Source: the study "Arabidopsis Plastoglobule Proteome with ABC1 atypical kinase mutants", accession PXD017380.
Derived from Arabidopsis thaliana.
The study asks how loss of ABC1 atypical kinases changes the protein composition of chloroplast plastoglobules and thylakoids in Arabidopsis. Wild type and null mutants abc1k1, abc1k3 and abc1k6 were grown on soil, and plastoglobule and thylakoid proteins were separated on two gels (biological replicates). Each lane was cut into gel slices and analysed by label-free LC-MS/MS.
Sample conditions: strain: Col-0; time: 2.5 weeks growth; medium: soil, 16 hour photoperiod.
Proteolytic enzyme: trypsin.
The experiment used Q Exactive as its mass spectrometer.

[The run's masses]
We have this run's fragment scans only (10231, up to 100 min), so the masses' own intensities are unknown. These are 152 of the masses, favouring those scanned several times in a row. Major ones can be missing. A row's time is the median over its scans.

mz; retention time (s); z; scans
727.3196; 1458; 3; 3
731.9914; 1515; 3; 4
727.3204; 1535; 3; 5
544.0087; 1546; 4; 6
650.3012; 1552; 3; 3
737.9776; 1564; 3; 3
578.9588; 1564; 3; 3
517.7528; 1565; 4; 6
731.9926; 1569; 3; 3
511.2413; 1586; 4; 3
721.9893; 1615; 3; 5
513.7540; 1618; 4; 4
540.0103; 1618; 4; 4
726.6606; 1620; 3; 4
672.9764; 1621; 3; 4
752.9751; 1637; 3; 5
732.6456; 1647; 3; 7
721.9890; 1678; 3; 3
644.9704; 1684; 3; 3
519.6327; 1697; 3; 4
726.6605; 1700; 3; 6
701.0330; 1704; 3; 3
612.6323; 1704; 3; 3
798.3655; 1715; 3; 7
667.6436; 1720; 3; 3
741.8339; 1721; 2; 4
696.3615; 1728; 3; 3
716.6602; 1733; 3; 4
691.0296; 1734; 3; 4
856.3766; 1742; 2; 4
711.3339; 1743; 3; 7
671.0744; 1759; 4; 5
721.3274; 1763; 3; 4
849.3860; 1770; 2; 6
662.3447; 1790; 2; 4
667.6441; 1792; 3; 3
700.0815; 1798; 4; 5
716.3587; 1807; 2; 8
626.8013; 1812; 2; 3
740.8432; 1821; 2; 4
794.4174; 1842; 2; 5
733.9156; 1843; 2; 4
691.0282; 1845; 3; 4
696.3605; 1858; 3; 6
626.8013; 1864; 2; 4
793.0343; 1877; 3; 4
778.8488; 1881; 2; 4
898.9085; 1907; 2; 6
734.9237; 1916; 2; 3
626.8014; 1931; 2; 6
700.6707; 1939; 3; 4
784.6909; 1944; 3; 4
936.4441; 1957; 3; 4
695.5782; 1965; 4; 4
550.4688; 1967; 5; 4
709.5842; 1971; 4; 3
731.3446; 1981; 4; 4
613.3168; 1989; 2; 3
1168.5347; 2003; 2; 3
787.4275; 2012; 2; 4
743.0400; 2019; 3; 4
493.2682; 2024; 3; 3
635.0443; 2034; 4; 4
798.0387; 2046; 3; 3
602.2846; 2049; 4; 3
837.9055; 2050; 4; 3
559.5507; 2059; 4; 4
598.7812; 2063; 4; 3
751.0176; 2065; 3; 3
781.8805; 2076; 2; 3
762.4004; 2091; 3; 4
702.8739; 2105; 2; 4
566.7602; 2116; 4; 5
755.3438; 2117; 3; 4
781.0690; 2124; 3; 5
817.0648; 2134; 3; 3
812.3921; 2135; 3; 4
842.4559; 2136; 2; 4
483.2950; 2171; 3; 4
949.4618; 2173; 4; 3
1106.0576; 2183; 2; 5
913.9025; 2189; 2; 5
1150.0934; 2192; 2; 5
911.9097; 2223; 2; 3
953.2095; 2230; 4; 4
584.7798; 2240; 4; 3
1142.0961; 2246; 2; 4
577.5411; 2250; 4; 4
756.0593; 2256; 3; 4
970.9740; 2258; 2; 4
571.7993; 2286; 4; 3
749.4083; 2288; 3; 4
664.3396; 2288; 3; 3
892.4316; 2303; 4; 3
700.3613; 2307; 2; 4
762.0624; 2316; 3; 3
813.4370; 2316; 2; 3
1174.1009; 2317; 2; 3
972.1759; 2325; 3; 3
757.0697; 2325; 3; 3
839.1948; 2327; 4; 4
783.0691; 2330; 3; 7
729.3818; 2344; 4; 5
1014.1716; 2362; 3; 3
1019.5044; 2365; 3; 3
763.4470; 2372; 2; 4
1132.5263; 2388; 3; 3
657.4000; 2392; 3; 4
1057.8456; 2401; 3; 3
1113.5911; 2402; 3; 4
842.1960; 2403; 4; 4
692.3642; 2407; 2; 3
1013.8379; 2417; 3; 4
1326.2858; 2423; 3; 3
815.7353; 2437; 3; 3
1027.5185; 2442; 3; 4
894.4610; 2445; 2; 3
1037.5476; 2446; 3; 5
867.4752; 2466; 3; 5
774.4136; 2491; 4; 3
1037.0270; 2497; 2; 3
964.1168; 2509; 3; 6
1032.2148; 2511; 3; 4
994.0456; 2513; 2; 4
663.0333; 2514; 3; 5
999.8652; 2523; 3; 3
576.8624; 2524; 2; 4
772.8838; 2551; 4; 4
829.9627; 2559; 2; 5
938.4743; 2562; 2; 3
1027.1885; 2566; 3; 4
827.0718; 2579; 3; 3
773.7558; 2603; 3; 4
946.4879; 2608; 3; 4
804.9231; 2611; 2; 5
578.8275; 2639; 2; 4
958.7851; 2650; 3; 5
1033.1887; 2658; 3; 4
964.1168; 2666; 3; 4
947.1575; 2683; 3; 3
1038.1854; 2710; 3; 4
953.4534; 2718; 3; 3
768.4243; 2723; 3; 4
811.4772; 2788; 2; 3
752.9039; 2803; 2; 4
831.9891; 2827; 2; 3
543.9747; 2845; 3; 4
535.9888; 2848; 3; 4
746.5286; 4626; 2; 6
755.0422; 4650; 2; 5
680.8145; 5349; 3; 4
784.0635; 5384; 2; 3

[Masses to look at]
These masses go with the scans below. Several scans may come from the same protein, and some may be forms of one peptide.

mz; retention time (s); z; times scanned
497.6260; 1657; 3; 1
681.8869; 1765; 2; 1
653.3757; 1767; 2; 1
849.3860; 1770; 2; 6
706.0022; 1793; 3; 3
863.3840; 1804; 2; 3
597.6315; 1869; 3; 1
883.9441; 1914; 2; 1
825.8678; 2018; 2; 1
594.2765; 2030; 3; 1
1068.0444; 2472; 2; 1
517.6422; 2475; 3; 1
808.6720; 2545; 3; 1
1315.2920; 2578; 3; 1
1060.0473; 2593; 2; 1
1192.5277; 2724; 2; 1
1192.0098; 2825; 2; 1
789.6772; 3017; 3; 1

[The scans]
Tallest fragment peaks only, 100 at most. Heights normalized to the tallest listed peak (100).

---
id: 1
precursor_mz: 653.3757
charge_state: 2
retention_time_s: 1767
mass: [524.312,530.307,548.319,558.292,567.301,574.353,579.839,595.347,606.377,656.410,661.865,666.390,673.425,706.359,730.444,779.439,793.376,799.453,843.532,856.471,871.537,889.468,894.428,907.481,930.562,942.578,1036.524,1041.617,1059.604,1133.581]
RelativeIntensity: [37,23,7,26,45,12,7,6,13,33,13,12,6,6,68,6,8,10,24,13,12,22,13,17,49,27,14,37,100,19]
Labelled peaks: y10 2+ = 530.307, b5-H2O = 558.292, y5 = 574.353, y11 2+ = 579.839, y6 = 673.425, y7 = 730.444, y8 = 843.532, y9 = 930.562, y10 = 1059.604
Peptide call: FVESLGVEKIGK (99%)
From: Ribulose bisphosphate carboxylase/oxygenase activase, chloroplastic (RCA, P10896)

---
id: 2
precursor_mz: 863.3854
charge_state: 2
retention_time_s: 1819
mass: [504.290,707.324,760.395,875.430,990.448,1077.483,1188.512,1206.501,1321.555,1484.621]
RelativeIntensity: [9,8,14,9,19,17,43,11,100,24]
Labelled peaks: y6 = 760.395, y7 = 875.430, y8 = 990.448, y9 = 1077.483, y10-H2O = 1188.512, y11 = 1321.555, y12 = 1484.621
Peptide call: GLAYDT(fo)SDDQQDITR (85%)
From: Ribulose bisphosphate carboxylase/oxygenase activase, chloroplastic (RCA, P10896)

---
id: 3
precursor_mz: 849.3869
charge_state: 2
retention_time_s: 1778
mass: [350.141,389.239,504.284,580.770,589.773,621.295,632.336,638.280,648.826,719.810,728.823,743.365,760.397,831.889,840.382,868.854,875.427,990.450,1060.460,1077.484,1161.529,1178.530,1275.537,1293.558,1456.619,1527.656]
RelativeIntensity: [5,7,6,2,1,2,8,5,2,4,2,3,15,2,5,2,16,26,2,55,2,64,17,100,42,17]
Compared with scan 2, this peptide measures about 28.00 Da lighter. The peaks in common include scan 2's y6, y7, y8 and y9. Shifted by that mass: that scan's y11 to 1293.558, y12 to 1456.619.
Labelled peaks: y4 = 504.284, y10-H2O 2+ = 580.770, y10 2+ = 589.773, b6 = 621.295, y5 = 632.336, y11-H2O 2+ = 638.280, y12-H2O 2+ = 719.810, y12 2+ = 728.823, y6-NH3 = 743.365, y6 = 760.397, prec-H2O 2+ = 840.382, y7 = 875.427, y8 = 990.450, y9-NH3 = 1060.460, y9 = 1077.484, y10 = 1178.530, y11-H2O = 1275.537, y11 = 1293.558, y12 = 1456.619, y13 = 1527.656
Peptide call: GLAYDTSDDQQDITR (99%)
From: Ribulose bisphosphate carboxylase/oxygenase activase, chloroplastic (RCA, P10896)

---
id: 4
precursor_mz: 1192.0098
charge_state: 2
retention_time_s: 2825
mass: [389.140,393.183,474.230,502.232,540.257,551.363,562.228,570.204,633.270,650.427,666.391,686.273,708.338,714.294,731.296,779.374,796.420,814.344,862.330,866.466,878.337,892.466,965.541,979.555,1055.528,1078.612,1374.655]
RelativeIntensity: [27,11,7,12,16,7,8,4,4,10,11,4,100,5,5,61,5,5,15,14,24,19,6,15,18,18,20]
Labelled peaks: b3 = 389.140, y3 = 393.183, b4 = 502.232, y4 = 540.257, y6 = 708.338, b6 = 731.296, y7 = 779.374, b7-CH4SO = 814.344, b7 = 878.337, y8 = 892.466, y9 = 1055.528, y12 = 1374.655
Peptide call: (pyro)-QYNLDNM(ox)MDGFYIAPAFMDK (70%); alternatively (pyro)-QYNLDNMM(ox)DGFYIAPAFMDK (25%)
From: Ribulose bisphosphate carboxylase/oxygenase activase, chloroplastic (RCA, P10896)

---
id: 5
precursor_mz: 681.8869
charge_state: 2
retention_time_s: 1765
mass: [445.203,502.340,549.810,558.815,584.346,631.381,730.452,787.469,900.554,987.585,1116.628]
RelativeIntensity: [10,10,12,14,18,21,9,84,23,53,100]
Relative to scan 1, the neutral mass is about 57.02 Da heavier. Shifted by that mass: that scan's y5 to 631.381, y6 to 730.452, y7 to 787.469, y8 to 900.554, y9 to 987.585.
Labelled peaks: b4-H2O = 445.203, y4 = 502.340, y10-H2O 2+ = 549.810, y10 2+ = 558.815, y5 = 631.381, y6 = 730.452, y7 = 787.469, y8 = 900.554, y9 = 987.585, y10 = 1116.628
Peptide call: FVESLGVEK(cam)IGK (65%); alternatively FVESLGVEKIGK(cam) (5%)
From: Ribulose bisphosphate carboxylase/oxygenase activase, chloroplastic (RCA, P10896), if the peptide is right

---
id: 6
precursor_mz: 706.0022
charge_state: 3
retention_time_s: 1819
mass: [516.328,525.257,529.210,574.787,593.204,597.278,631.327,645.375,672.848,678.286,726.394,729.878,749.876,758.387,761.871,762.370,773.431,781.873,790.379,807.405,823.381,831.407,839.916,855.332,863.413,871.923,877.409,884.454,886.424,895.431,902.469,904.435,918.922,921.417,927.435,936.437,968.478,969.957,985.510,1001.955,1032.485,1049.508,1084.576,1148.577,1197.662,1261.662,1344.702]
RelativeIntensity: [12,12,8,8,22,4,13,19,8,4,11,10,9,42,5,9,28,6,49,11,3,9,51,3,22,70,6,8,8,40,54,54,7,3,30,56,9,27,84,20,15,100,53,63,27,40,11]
Labelled peaks: y4 = 516.328, y8 2+ = 525.257, y9 2+ = 574.787, y10 2+ = 631.327, y5 = 645.375, y12-CH4SO 2+ = 729.878, y13-CH4SO 2+ = 758.387, y12 2+ = 761.871, y6 = 773.431, y13-NH3 2+ = 781.873, y13 2+ = 790.379, y14-CH4SO 2+ = 839.916, b7 = 855.332, y14-NH3 2+ = 863.413, y14 2+ = 871.923, y7-H2O = 884.454, y7 = 902.469, y15-CH4SO 2+ = 904.435, y15-H2O 2+ = 927.435, y15 2+ = 936.437, y16-CH4SO 2+ = 969.957, y8-CH4SO = 985.510, y16 2+ = 1001.955, y8-NH3 = 1032.485, y8 = 1049.508, y9-CH4SO = 1084.576, y9 = 1148.577, y10-CH4SO = 1197.662, y10 = 1261.662, y11-CH4SO = 1344.702
Peptide call: LMEYGNM(ox)LVM(ox)EQENVKR (99%)
From: Ribulose bisphosphate carboxylase/oxygenase activase, chloroplastic (RCA, P10896)

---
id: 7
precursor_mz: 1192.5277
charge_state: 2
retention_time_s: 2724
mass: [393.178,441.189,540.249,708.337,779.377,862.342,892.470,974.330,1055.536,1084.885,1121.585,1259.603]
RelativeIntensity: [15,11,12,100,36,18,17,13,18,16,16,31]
Labelled peaks: y3 = 393.178, y4 = 540.249, y6 = 708.337, y7 = 779.377, b7-NH3 = 862.342, y8 = 892.470, y9 = 1055.536, y11 = 1259.603
Peptide call: QYNLDNMMDGFYIAPAFMDK (90%)
From: Ribulose bisphosphate carboxylase/oxygenase activase, chloroplastic (RCA, P10896)

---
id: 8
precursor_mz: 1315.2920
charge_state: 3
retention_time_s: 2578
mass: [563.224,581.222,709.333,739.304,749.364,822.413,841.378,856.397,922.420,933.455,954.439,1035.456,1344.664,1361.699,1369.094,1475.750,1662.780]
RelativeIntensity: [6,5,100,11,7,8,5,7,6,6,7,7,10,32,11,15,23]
Labelled peaks: int. PGMYN = 563.224, y6 = 709.333, b7 = 739.304, y7 = 822.413, y8-NH3 = 933.455, b10-H2O = 1035.456, y12-NH3 = 1344.664, y12 = 1361.699, y13 = 1475.750
Peptide call: MGGTTQYTVNNQMVNATLMNIADNPTNVQLPGMYNK (60%)
From: Ribulose bisphosphate carboxylase/oxygenase activase, chloroplastic (RCA, P10896), if the peptide is right

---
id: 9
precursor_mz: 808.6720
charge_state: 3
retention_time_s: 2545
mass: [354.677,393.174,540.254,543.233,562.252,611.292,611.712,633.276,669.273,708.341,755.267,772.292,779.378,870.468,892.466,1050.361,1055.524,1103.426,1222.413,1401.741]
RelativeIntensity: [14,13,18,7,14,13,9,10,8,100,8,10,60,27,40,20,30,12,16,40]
Against scan 7, the neutral mass is about 39.95 Da heavier. Shared peaks include scan 7's y3, y4, y6, y7, y8 and y9.
Labelled peaks: y6 2+ = 354.677, y3 = 393.174, y4 = 540.254, y5 = 611.292, y6 = 708.341, b6-NH3 = 755.267, b6 = 772.292, y7 = 779.378, y8 = 892.466, b8 = 1050.361, y9 = 1055.524, b10 = 1222.413
Peptide call: QYNLDNMM(ox)DGFYIAPAFMDK + an aluminium ion in place of three protons (+23.958 Da) (site open) (55%); alternatively QYNLDNM(ox)MDGFYIAPAFMDK, carrying an aluminium ion in place of three protons (+23.958 Da) at an undetermined site (35%)
From: Ribulose bisphosphate carboxylase/oxygenase activase, chloroplastic (RCA, P10896)

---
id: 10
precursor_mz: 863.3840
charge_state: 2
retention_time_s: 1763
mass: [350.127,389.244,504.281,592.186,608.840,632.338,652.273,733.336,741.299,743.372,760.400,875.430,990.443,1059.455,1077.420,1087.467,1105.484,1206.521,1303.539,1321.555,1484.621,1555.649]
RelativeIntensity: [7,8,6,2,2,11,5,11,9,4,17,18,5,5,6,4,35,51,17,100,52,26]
The same precursor as scan 2. A modification may sit on another residue here, which would move the fragments between the two sites. The peaks in common include that scan's y6, y7, y8, y11 and y12.
Labelled peaks: y3 = 389.244, y4 = 504.281, y5 = 632.338, y11-H2O 2+ = 652.273, y6-NH3 = 743.372, y6 = 760.400, y7 = 875.430, y8 = 990.443, b10-NH3 = 1077.420, y9-H2O = 1087.467, y9 = 1105.484, y10 = 1206.521, y11-H2O = 1303.539, y11 = 1321.555, y12 = 1484.621, y13 = 1555.649
Peptide call: GLAYDTS(fo)DDQQDITR (90%)
From: Ribulose bisphosphate carboxylase/oxygenase activase, chloroplastic (RCA, P10896)

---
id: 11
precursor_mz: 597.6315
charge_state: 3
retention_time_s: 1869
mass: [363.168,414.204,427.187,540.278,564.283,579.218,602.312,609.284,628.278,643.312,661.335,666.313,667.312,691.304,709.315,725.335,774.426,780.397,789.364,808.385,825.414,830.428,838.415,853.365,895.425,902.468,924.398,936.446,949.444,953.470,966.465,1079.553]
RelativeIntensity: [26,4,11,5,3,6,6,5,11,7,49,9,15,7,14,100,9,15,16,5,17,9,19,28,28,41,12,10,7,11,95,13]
Labelled peaks: y6 2+ = 363.168, b4 = 414.204, int. PTNVQ = 540.278, y5-CH4SO = 564.283, y5 = 628.278, y6-CH4SO = 661.335, b7-NH3 = 709.315, y6 = 725.335, b8-NH3 = 808.385, b8 = 825.414, y7 = 838.415, b9-NH3 = 936.446, y8-NH3 = 949.444, b9 = 953.470, y8 = 966.465
Peptide call: IADNPTNVQLPGM(ox)YNK (80%); alternatively IADNPTNVQLP(ox)GMYNK (10%)
From: Ribulose bisphosphate carboxylase/oxygenase activase, chloroplastic (RCA, P10896)

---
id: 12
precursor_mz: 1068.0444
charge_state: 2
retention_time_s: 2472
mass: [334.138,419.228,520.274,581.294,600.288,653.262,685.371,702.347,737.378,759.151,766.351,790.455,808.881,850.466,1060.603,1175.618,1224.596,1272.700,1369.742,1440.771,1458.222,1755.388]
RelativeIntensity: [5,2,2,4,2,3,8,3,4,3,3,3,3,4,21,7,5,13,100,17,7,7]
Labelled peaks: b3 = 334.138, int. PPDPI = 520.274, y5 = 581.294, y13 2+ = 685.371, b7-CH4SO = 702.347, y7 = 737.378, b7 = 766.351, y8 = 850.466, y10 = 1060.603, y11 = 1175.618, y12 = 1272.700, y13 = 1369.742, y14 = 1440.771
Peptide call: FEGITM(ox)APPDPILGVSEAFK (90%)
From: Aspartate aminotransferase, chloroplastic (ASP5, P46248)

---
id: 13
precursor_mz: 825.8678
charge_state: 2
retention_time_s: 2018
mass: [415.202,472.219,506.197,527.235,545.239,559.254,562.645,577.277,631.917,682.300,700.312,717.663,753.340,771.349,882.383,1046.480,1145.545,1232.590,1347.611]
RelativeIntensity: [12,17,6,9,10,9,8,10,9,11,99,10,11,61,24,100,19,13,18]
Labelled peaks: y4 = 415.202, y5 = 472.219, b5 = 506.197, int. PMGTGT = 545.239, y7-H2O = 682.300, y7 = 700.312, y8-H2O = 753.340, y8 = 771.349, y9-NH3 = 882.383, y10 = 1046.480, y11 = 1145.545, y12 = 1232.590, y13 = 1347.611
Peptide call: GM(ox)VDSVFQAPMGTGTH (99%)
From: Ribulose bisphosphate carboxylase/oxygenase activase, chloroplastic (RCA, P10896)

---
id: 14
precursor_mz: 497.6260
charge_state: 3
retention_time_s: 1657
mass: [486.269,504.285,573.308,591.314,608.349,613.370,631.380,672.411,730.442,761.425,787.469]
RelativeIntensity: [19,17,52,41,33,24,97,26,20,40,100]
Labelled peaks: b4-H2O = 486.269, b4 = 504.285, b5-H2O = 573.308, b5 = 591.314, y11 2+ = 608.349, y5-H2O = 613.370, y5 = 631.380, y6 = 730.442, b7 = 761.425, y7 = 787.469
Peptide call: KFVESLGVEK(cam)IGK (60%); alternatively KFVESLGVE(cam)KIGK (5%); alternatively KFVESLGVEKIGK(cam) (5%)
From: Ribulose bisphosphate carboxylase/oxygenase activase, chloroplastic (RCA, P10896), if the peptide is right

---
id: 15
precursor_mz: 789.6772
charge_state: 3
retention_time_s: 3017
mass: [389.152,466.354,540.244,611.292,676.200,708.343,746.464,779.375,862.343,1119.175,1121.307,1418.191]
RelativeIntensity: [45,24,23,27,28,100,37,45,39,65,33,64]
Compared with scan 7, this peptide measures about 17.03 Da lighter. Recurring here: scan 7's y4, y6 and y7.
Labelled peaks: b3 = 389.152, y4 = 540.244, y5 = 611.292, y6 = 708.343, y7 = 779.375, b7 = 862.343
Peptide call: (pyro)-QYNLDNMMDGFYIAPAFMDK (90%)
From: Ribulose bisphosphate carboxylase/oxygenase activase, chloroplastic (RCA, P10896)

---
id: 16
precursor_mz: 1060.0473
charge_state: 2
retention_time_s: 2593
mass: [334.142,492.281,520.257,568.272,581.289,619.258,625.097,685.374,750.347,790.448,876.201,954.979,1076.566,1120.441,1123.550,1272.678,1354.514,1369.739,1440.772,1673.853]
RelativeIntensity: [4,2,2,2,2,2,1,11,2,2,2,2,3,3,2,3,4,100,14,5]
Relative to scan 12, this peptide measures about 15.99 Da lighter. Shared peaks include that scan's b3, y5, y12, y13, y13 2+ and y14. Moved by the same mass: scan 12's b7 to 750.347.
Labelled peaks: b3 = 334.142, y5 = 581.289, y13 2+ = 685.374, b7 = 750.347, y12 = 1272.678, y13 = 1369.739, y14 = 1440.772
Peptide call: FEGITMAPPDPILGVSEAFK (90%)
From: Aspartate aminotransferase, chloroplastic (ASP5, P46248)

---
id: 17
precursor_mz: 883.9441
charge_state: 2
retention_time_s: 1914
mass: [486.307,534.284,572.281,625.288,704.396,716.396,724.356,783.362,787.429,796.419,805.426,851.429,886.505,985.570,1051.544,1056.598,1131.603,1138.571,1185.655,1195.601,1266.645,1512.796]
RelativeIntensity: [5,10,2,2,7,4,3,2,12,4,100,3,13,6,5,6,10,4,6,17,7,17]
Labelled peaks: y6 = 534.284, b6 = 572.281, y8 = 704.396, y17-NH3 2+ = 783.362, y9-CH4SO = 787.429, y9 = 851.429, y11 = 1051.544, y13-CH4SO = 1131.603, y12 = 1138.571, y13 = 1195.601, y14 = 1266.645
Peptide call: AIMANAGSSLM(ox)GIGTATGK (90%)
From: Cell division protein FtsZ homolog 2-1, chloroplastic (FTSZ2-1, O82533) (or a close relative)

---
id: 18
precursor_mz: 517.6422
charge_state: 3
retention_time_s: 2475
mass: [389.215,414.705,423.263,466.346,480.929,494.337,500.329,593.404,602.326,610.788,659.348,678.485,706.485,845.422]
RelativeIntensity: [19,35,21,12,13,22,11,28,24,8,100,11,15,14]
Labelled peaks: y4 = 389.215, y8-NH3 2+ = 414.705, int. PLILG = 494.337, b6 = 593.404, y6 = 602.326, y7 = 659.348, b7 = 706.485, y8 = 845.422
Peptide call: VPLILGIWGGK(fo)GQGK (40%)
From: Ribulose bisphosphate carboxylase/oxygenase activase, chloroplastic (RCA, P10896), if the peptide is right

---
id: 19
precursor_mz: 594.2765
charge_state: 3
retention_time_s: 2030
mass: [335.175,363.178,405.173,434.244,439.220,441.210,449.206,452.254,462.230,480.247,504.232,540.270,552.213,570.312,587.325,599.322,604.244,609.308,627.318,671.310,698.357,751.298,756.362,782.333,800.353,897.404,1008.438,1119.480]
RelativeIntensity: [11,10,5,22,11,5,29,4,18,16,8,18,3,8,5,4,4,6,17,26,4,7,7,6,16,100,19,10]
Labelled peaks: y3 = 439.220, y7 2+ = 449.206, a5 = 452.254, b5-H2O = 462.230, b5 = 480.247, y8-H2O 2+ = 504.232, y4 = 540.270, a6 = 599.322, b6-H2O = 609.308, b6 = 627.318, y5 = 671.310, int. PPVFEQ = 698.357, int. PEMTYE = 751.298, b7 = 756.362, y6-H2O = 782.333, y6 = 800.353, y7 = 897.404, y8-NH3 = 1008.438
Peptide call: EGPPVFEQPEMTYEK (99%)
From: Ribulose bisphosphate carboxylase/oxygenase activase, chloroplastic (RCA, P10896)

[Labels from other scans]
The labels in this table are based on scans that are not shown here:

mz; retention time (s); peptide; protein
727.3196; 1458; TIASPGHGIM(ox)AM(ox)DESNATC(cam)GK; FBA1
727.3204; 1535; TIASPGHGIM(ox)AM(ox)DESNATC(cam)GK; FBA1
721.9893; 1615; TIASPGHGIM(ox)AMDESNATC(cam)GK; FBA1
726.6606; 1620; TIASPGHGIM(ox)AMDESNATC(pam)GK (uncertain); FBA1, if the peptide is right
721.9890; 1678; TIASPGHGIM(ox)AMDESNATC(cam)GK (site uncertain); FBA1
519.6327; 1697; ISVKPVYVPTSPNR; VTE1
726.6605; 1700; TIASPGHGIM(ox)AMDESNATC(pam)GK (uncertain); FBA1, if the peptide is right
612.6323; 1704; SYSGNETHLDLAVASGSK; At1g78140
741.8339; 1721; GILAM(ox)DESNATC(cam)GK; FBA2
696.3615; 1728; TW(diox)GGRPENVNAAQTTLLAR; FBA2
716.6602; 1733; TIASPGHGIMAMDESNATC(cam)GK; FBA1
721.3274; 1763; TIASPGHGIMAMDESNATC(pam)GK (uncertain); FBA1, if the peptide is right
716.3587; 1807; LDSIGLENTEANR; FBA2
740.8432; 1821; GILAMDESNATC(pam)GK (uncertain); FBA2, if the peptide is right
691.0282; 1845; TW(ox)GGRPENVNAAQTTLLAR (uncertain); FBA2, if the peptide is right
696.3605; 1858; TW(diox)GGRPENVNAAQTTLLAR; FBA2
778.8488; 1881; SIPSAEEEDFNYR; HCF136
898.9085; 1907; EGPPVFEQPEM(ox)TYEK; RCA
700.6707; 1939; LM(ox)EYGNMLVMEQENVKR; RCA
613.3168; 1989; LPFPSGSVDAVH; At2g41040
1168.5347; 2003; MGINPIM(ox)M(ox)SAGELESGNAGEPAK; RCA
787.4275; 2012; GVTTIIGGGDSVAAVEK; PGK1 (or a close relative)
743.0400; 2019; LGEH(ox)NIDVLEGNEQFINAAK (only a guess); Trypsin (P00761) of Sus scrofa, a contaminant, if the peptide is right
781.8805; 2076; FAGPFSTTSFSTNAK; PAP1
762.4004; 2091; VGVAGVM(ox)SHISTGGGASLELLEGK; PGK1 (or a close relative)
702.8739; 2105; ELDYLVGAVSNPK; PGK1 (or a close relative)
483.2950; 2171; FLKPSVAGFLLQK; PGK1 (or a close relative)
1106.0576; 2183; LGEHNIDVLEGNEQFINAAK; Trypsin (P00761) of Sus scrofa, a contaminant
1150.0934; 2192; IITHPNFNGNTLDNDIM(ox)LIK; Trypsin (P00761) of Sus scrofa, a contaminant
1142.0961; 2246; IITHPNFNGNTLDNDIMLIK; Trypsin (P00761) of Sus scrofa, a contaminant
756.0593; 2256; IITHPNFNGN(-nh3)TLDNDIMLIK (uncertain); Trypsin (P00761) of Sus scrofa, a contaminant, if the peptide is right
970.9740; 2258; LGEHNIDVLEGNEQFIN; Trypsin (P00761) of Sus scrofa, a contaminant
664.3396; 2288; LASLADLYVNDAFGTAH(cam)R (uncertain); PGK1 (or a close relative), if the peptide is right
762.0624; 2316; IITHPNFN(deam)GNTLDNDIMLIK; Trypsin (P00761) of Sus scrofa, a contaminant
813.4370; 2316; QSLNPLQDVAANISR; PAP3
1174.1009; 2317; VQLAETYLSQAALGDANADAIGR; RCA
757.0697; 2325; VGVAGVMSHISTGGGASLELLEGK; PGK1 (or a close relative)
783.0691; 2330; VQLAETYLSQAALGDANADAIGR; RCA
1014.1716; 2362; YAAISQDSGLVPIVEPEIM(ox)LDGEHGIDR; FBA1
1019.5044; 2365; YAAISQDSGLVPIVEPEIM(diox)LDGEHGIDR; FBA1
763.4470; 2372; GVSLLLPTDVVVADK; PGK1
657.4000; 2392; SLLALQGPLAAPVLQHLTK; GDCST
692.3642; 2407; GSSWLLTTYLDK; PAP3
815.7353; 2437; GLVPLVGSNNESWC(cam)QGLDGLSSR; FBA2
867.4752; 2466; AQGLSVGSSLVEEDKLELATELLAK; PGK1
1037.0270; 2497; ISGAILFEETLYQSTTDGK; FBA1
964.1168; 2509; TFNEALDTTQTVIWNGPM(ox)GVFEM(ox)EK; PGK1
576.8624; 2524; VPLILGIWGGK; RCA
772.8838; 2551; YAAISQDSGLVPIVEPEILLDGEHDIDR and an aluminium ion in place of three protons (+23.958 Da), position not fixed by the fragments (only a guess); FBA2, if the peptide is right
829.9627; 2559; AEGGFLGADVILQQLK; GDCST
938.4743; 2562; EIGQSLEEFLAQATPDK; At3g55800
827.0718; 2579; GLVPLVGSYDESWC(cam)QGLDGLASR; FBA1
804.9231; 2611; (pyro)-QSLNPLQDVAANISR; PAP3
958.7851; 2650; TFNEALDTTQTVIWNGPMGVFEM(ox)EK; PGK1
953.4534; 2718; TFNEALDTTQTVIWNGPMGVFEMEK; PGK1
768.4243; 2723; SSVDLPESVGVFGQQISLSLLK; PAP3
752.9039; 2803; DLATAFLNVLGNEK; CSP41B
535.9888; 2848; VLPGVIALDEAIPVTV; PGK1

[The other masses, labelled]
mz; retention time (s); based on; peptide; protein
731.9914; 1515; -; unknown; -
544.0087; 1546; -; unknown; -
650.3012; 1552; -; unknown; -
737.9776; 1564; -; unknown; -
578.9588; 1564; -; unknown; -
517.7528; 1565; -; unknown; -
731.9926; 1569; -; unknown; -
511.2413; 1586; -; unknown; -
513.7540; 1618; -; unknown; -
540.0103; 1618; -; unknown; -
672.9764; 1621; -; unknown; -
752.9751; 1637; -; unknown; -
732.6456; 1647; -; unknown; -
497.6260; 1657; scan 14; KFVESLGVEK(cam)IGK (uncertain); RCA, if the peptide is right
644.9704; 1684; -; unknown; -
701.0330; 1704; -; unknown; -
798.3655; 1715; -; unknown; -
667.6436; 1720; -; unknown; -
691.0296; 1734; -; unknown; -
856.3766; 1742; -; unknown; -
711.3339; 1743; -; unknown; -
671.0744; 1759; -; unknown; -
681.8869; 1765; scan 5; FVESLGVEK(cam)IGK (uncertain); RCA, if the peptide is right
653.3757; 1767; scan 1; FVESLGVEKIGK; RCA
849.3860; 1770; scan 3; GLAYDTSDDQQDITR; RCA
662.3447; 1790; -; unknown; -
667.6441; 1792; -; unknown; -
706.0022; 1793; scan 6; LMEYGNM(ox)LVM(ox)EQENVKR; RCA
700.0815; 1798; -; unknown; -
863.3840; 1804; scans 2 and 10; GLAYDTS(fo)DDQQDITR; RCA
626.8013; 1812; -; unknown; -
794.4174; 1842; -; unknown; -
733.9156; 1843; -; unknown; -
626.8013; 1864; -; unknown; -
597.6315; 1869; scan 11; IADNPTNVQLPGM(ox)YNK (site uncertain); RCA
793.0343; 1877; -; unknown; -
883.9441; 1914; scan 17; AIMANAGSSLM(ox)GIGTATGK; FTSZ2-1 (or a close relative)
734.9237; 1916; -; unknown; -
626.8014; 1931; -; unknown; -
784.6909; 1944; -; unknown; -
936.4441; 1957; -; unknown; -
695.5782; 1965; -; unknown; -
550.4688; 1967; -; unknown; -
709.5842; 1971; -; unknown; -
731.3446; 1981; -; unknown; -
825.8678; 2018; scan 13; GM(ox)VDSVFQAPMGTGTH; RCA
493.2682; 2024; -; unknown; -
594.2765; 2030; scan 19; EGPPVFEQPEMTYEK; RCA
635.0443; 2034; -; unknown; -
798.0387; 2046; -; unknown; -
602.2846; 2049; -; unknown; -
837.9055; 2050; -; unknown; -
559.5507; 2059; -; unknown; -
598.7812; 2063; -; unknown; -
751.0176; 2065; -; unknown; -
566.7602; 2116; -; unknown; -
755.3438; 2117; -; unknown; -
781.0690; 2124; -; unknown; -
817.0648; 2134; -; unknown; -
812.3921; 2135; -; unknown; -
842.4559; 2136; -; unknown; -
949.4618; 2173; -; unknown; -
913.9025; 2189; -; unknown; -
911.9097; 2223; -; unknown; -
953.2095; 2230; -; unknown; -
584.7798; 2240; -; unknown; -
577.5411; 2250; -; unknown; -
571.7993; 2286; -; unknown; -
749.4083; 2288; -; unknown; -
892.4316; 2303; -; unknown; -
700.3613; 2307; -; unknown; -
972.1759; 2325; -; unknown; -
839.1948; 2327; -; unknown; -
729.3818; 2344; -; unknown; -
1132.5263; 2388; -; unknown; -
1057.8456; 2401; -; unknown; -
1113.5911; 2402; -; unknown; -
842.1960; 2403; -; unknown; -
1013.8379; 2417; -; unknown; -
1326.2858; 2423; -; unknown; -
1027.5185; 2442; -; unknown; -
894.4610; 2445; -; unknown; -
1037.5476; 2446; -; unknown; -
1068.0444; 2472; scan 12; FEGITM(ox)APPDPILGVSEAFK; ASP5
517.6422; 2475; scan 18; VPLILGIWGGK(fo)GQGK (only a guess); RCA, if the peptide is right
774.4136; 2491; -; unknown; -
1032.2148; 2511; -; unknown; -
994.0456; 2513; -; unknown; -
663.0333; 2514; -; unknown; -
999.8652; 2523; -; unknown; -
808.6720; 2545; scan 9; QYNLDNMM(ox)DGFYIAPAFMDK with an aluminium ion in place of three protons (+23.958 Da) (unlocalised) (site uncertain); RCA
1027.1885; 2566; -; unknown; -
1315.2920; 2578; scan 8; MGGTTQYTVNNQMVNATLMNIADNPTNVQLPGMYNK (uncertain); RCA, if the peptide is right
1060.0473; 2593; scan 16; FEGITMAPPDPILGVSEAFK; ASP5
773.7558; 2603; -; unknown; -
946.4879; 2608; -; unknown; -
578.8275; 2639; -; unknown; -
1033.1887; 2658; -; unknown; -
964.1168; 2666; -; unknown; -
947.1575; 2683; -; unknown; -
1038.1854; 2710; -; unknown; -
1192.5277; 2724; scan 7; QYNLDNMMDGFYIAPAFMDK; RCA
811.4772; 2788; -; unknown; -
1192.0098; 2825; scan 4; (pyro)-QYNLDNM(ox)MDGFYIAPAFMDK (site uncertain); RCA
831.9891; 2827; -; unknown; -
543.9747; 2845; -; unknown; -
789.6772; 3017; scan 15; (pyro)-QYNLDNMMDGFYIAPAFMDK; RCA
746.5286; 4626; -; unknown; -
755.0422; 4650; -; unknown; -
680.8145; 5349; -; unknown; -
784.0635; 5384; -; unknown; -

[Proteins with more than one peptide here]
- Scans 1, 2, 3, 4, 6, 7, 9, 10, 11, 13, 15 and 19: 7 peptides of Ribulose bisphosphate carboxylase/oxygenase activase, chloroplastic (RCA, P10896). These scans cover residues 73-87, 90-105, 121-140, 257-272, 360-371 and 378-409 of its 474 residues. Scans 5, 8, 14 and 18 may belong here too.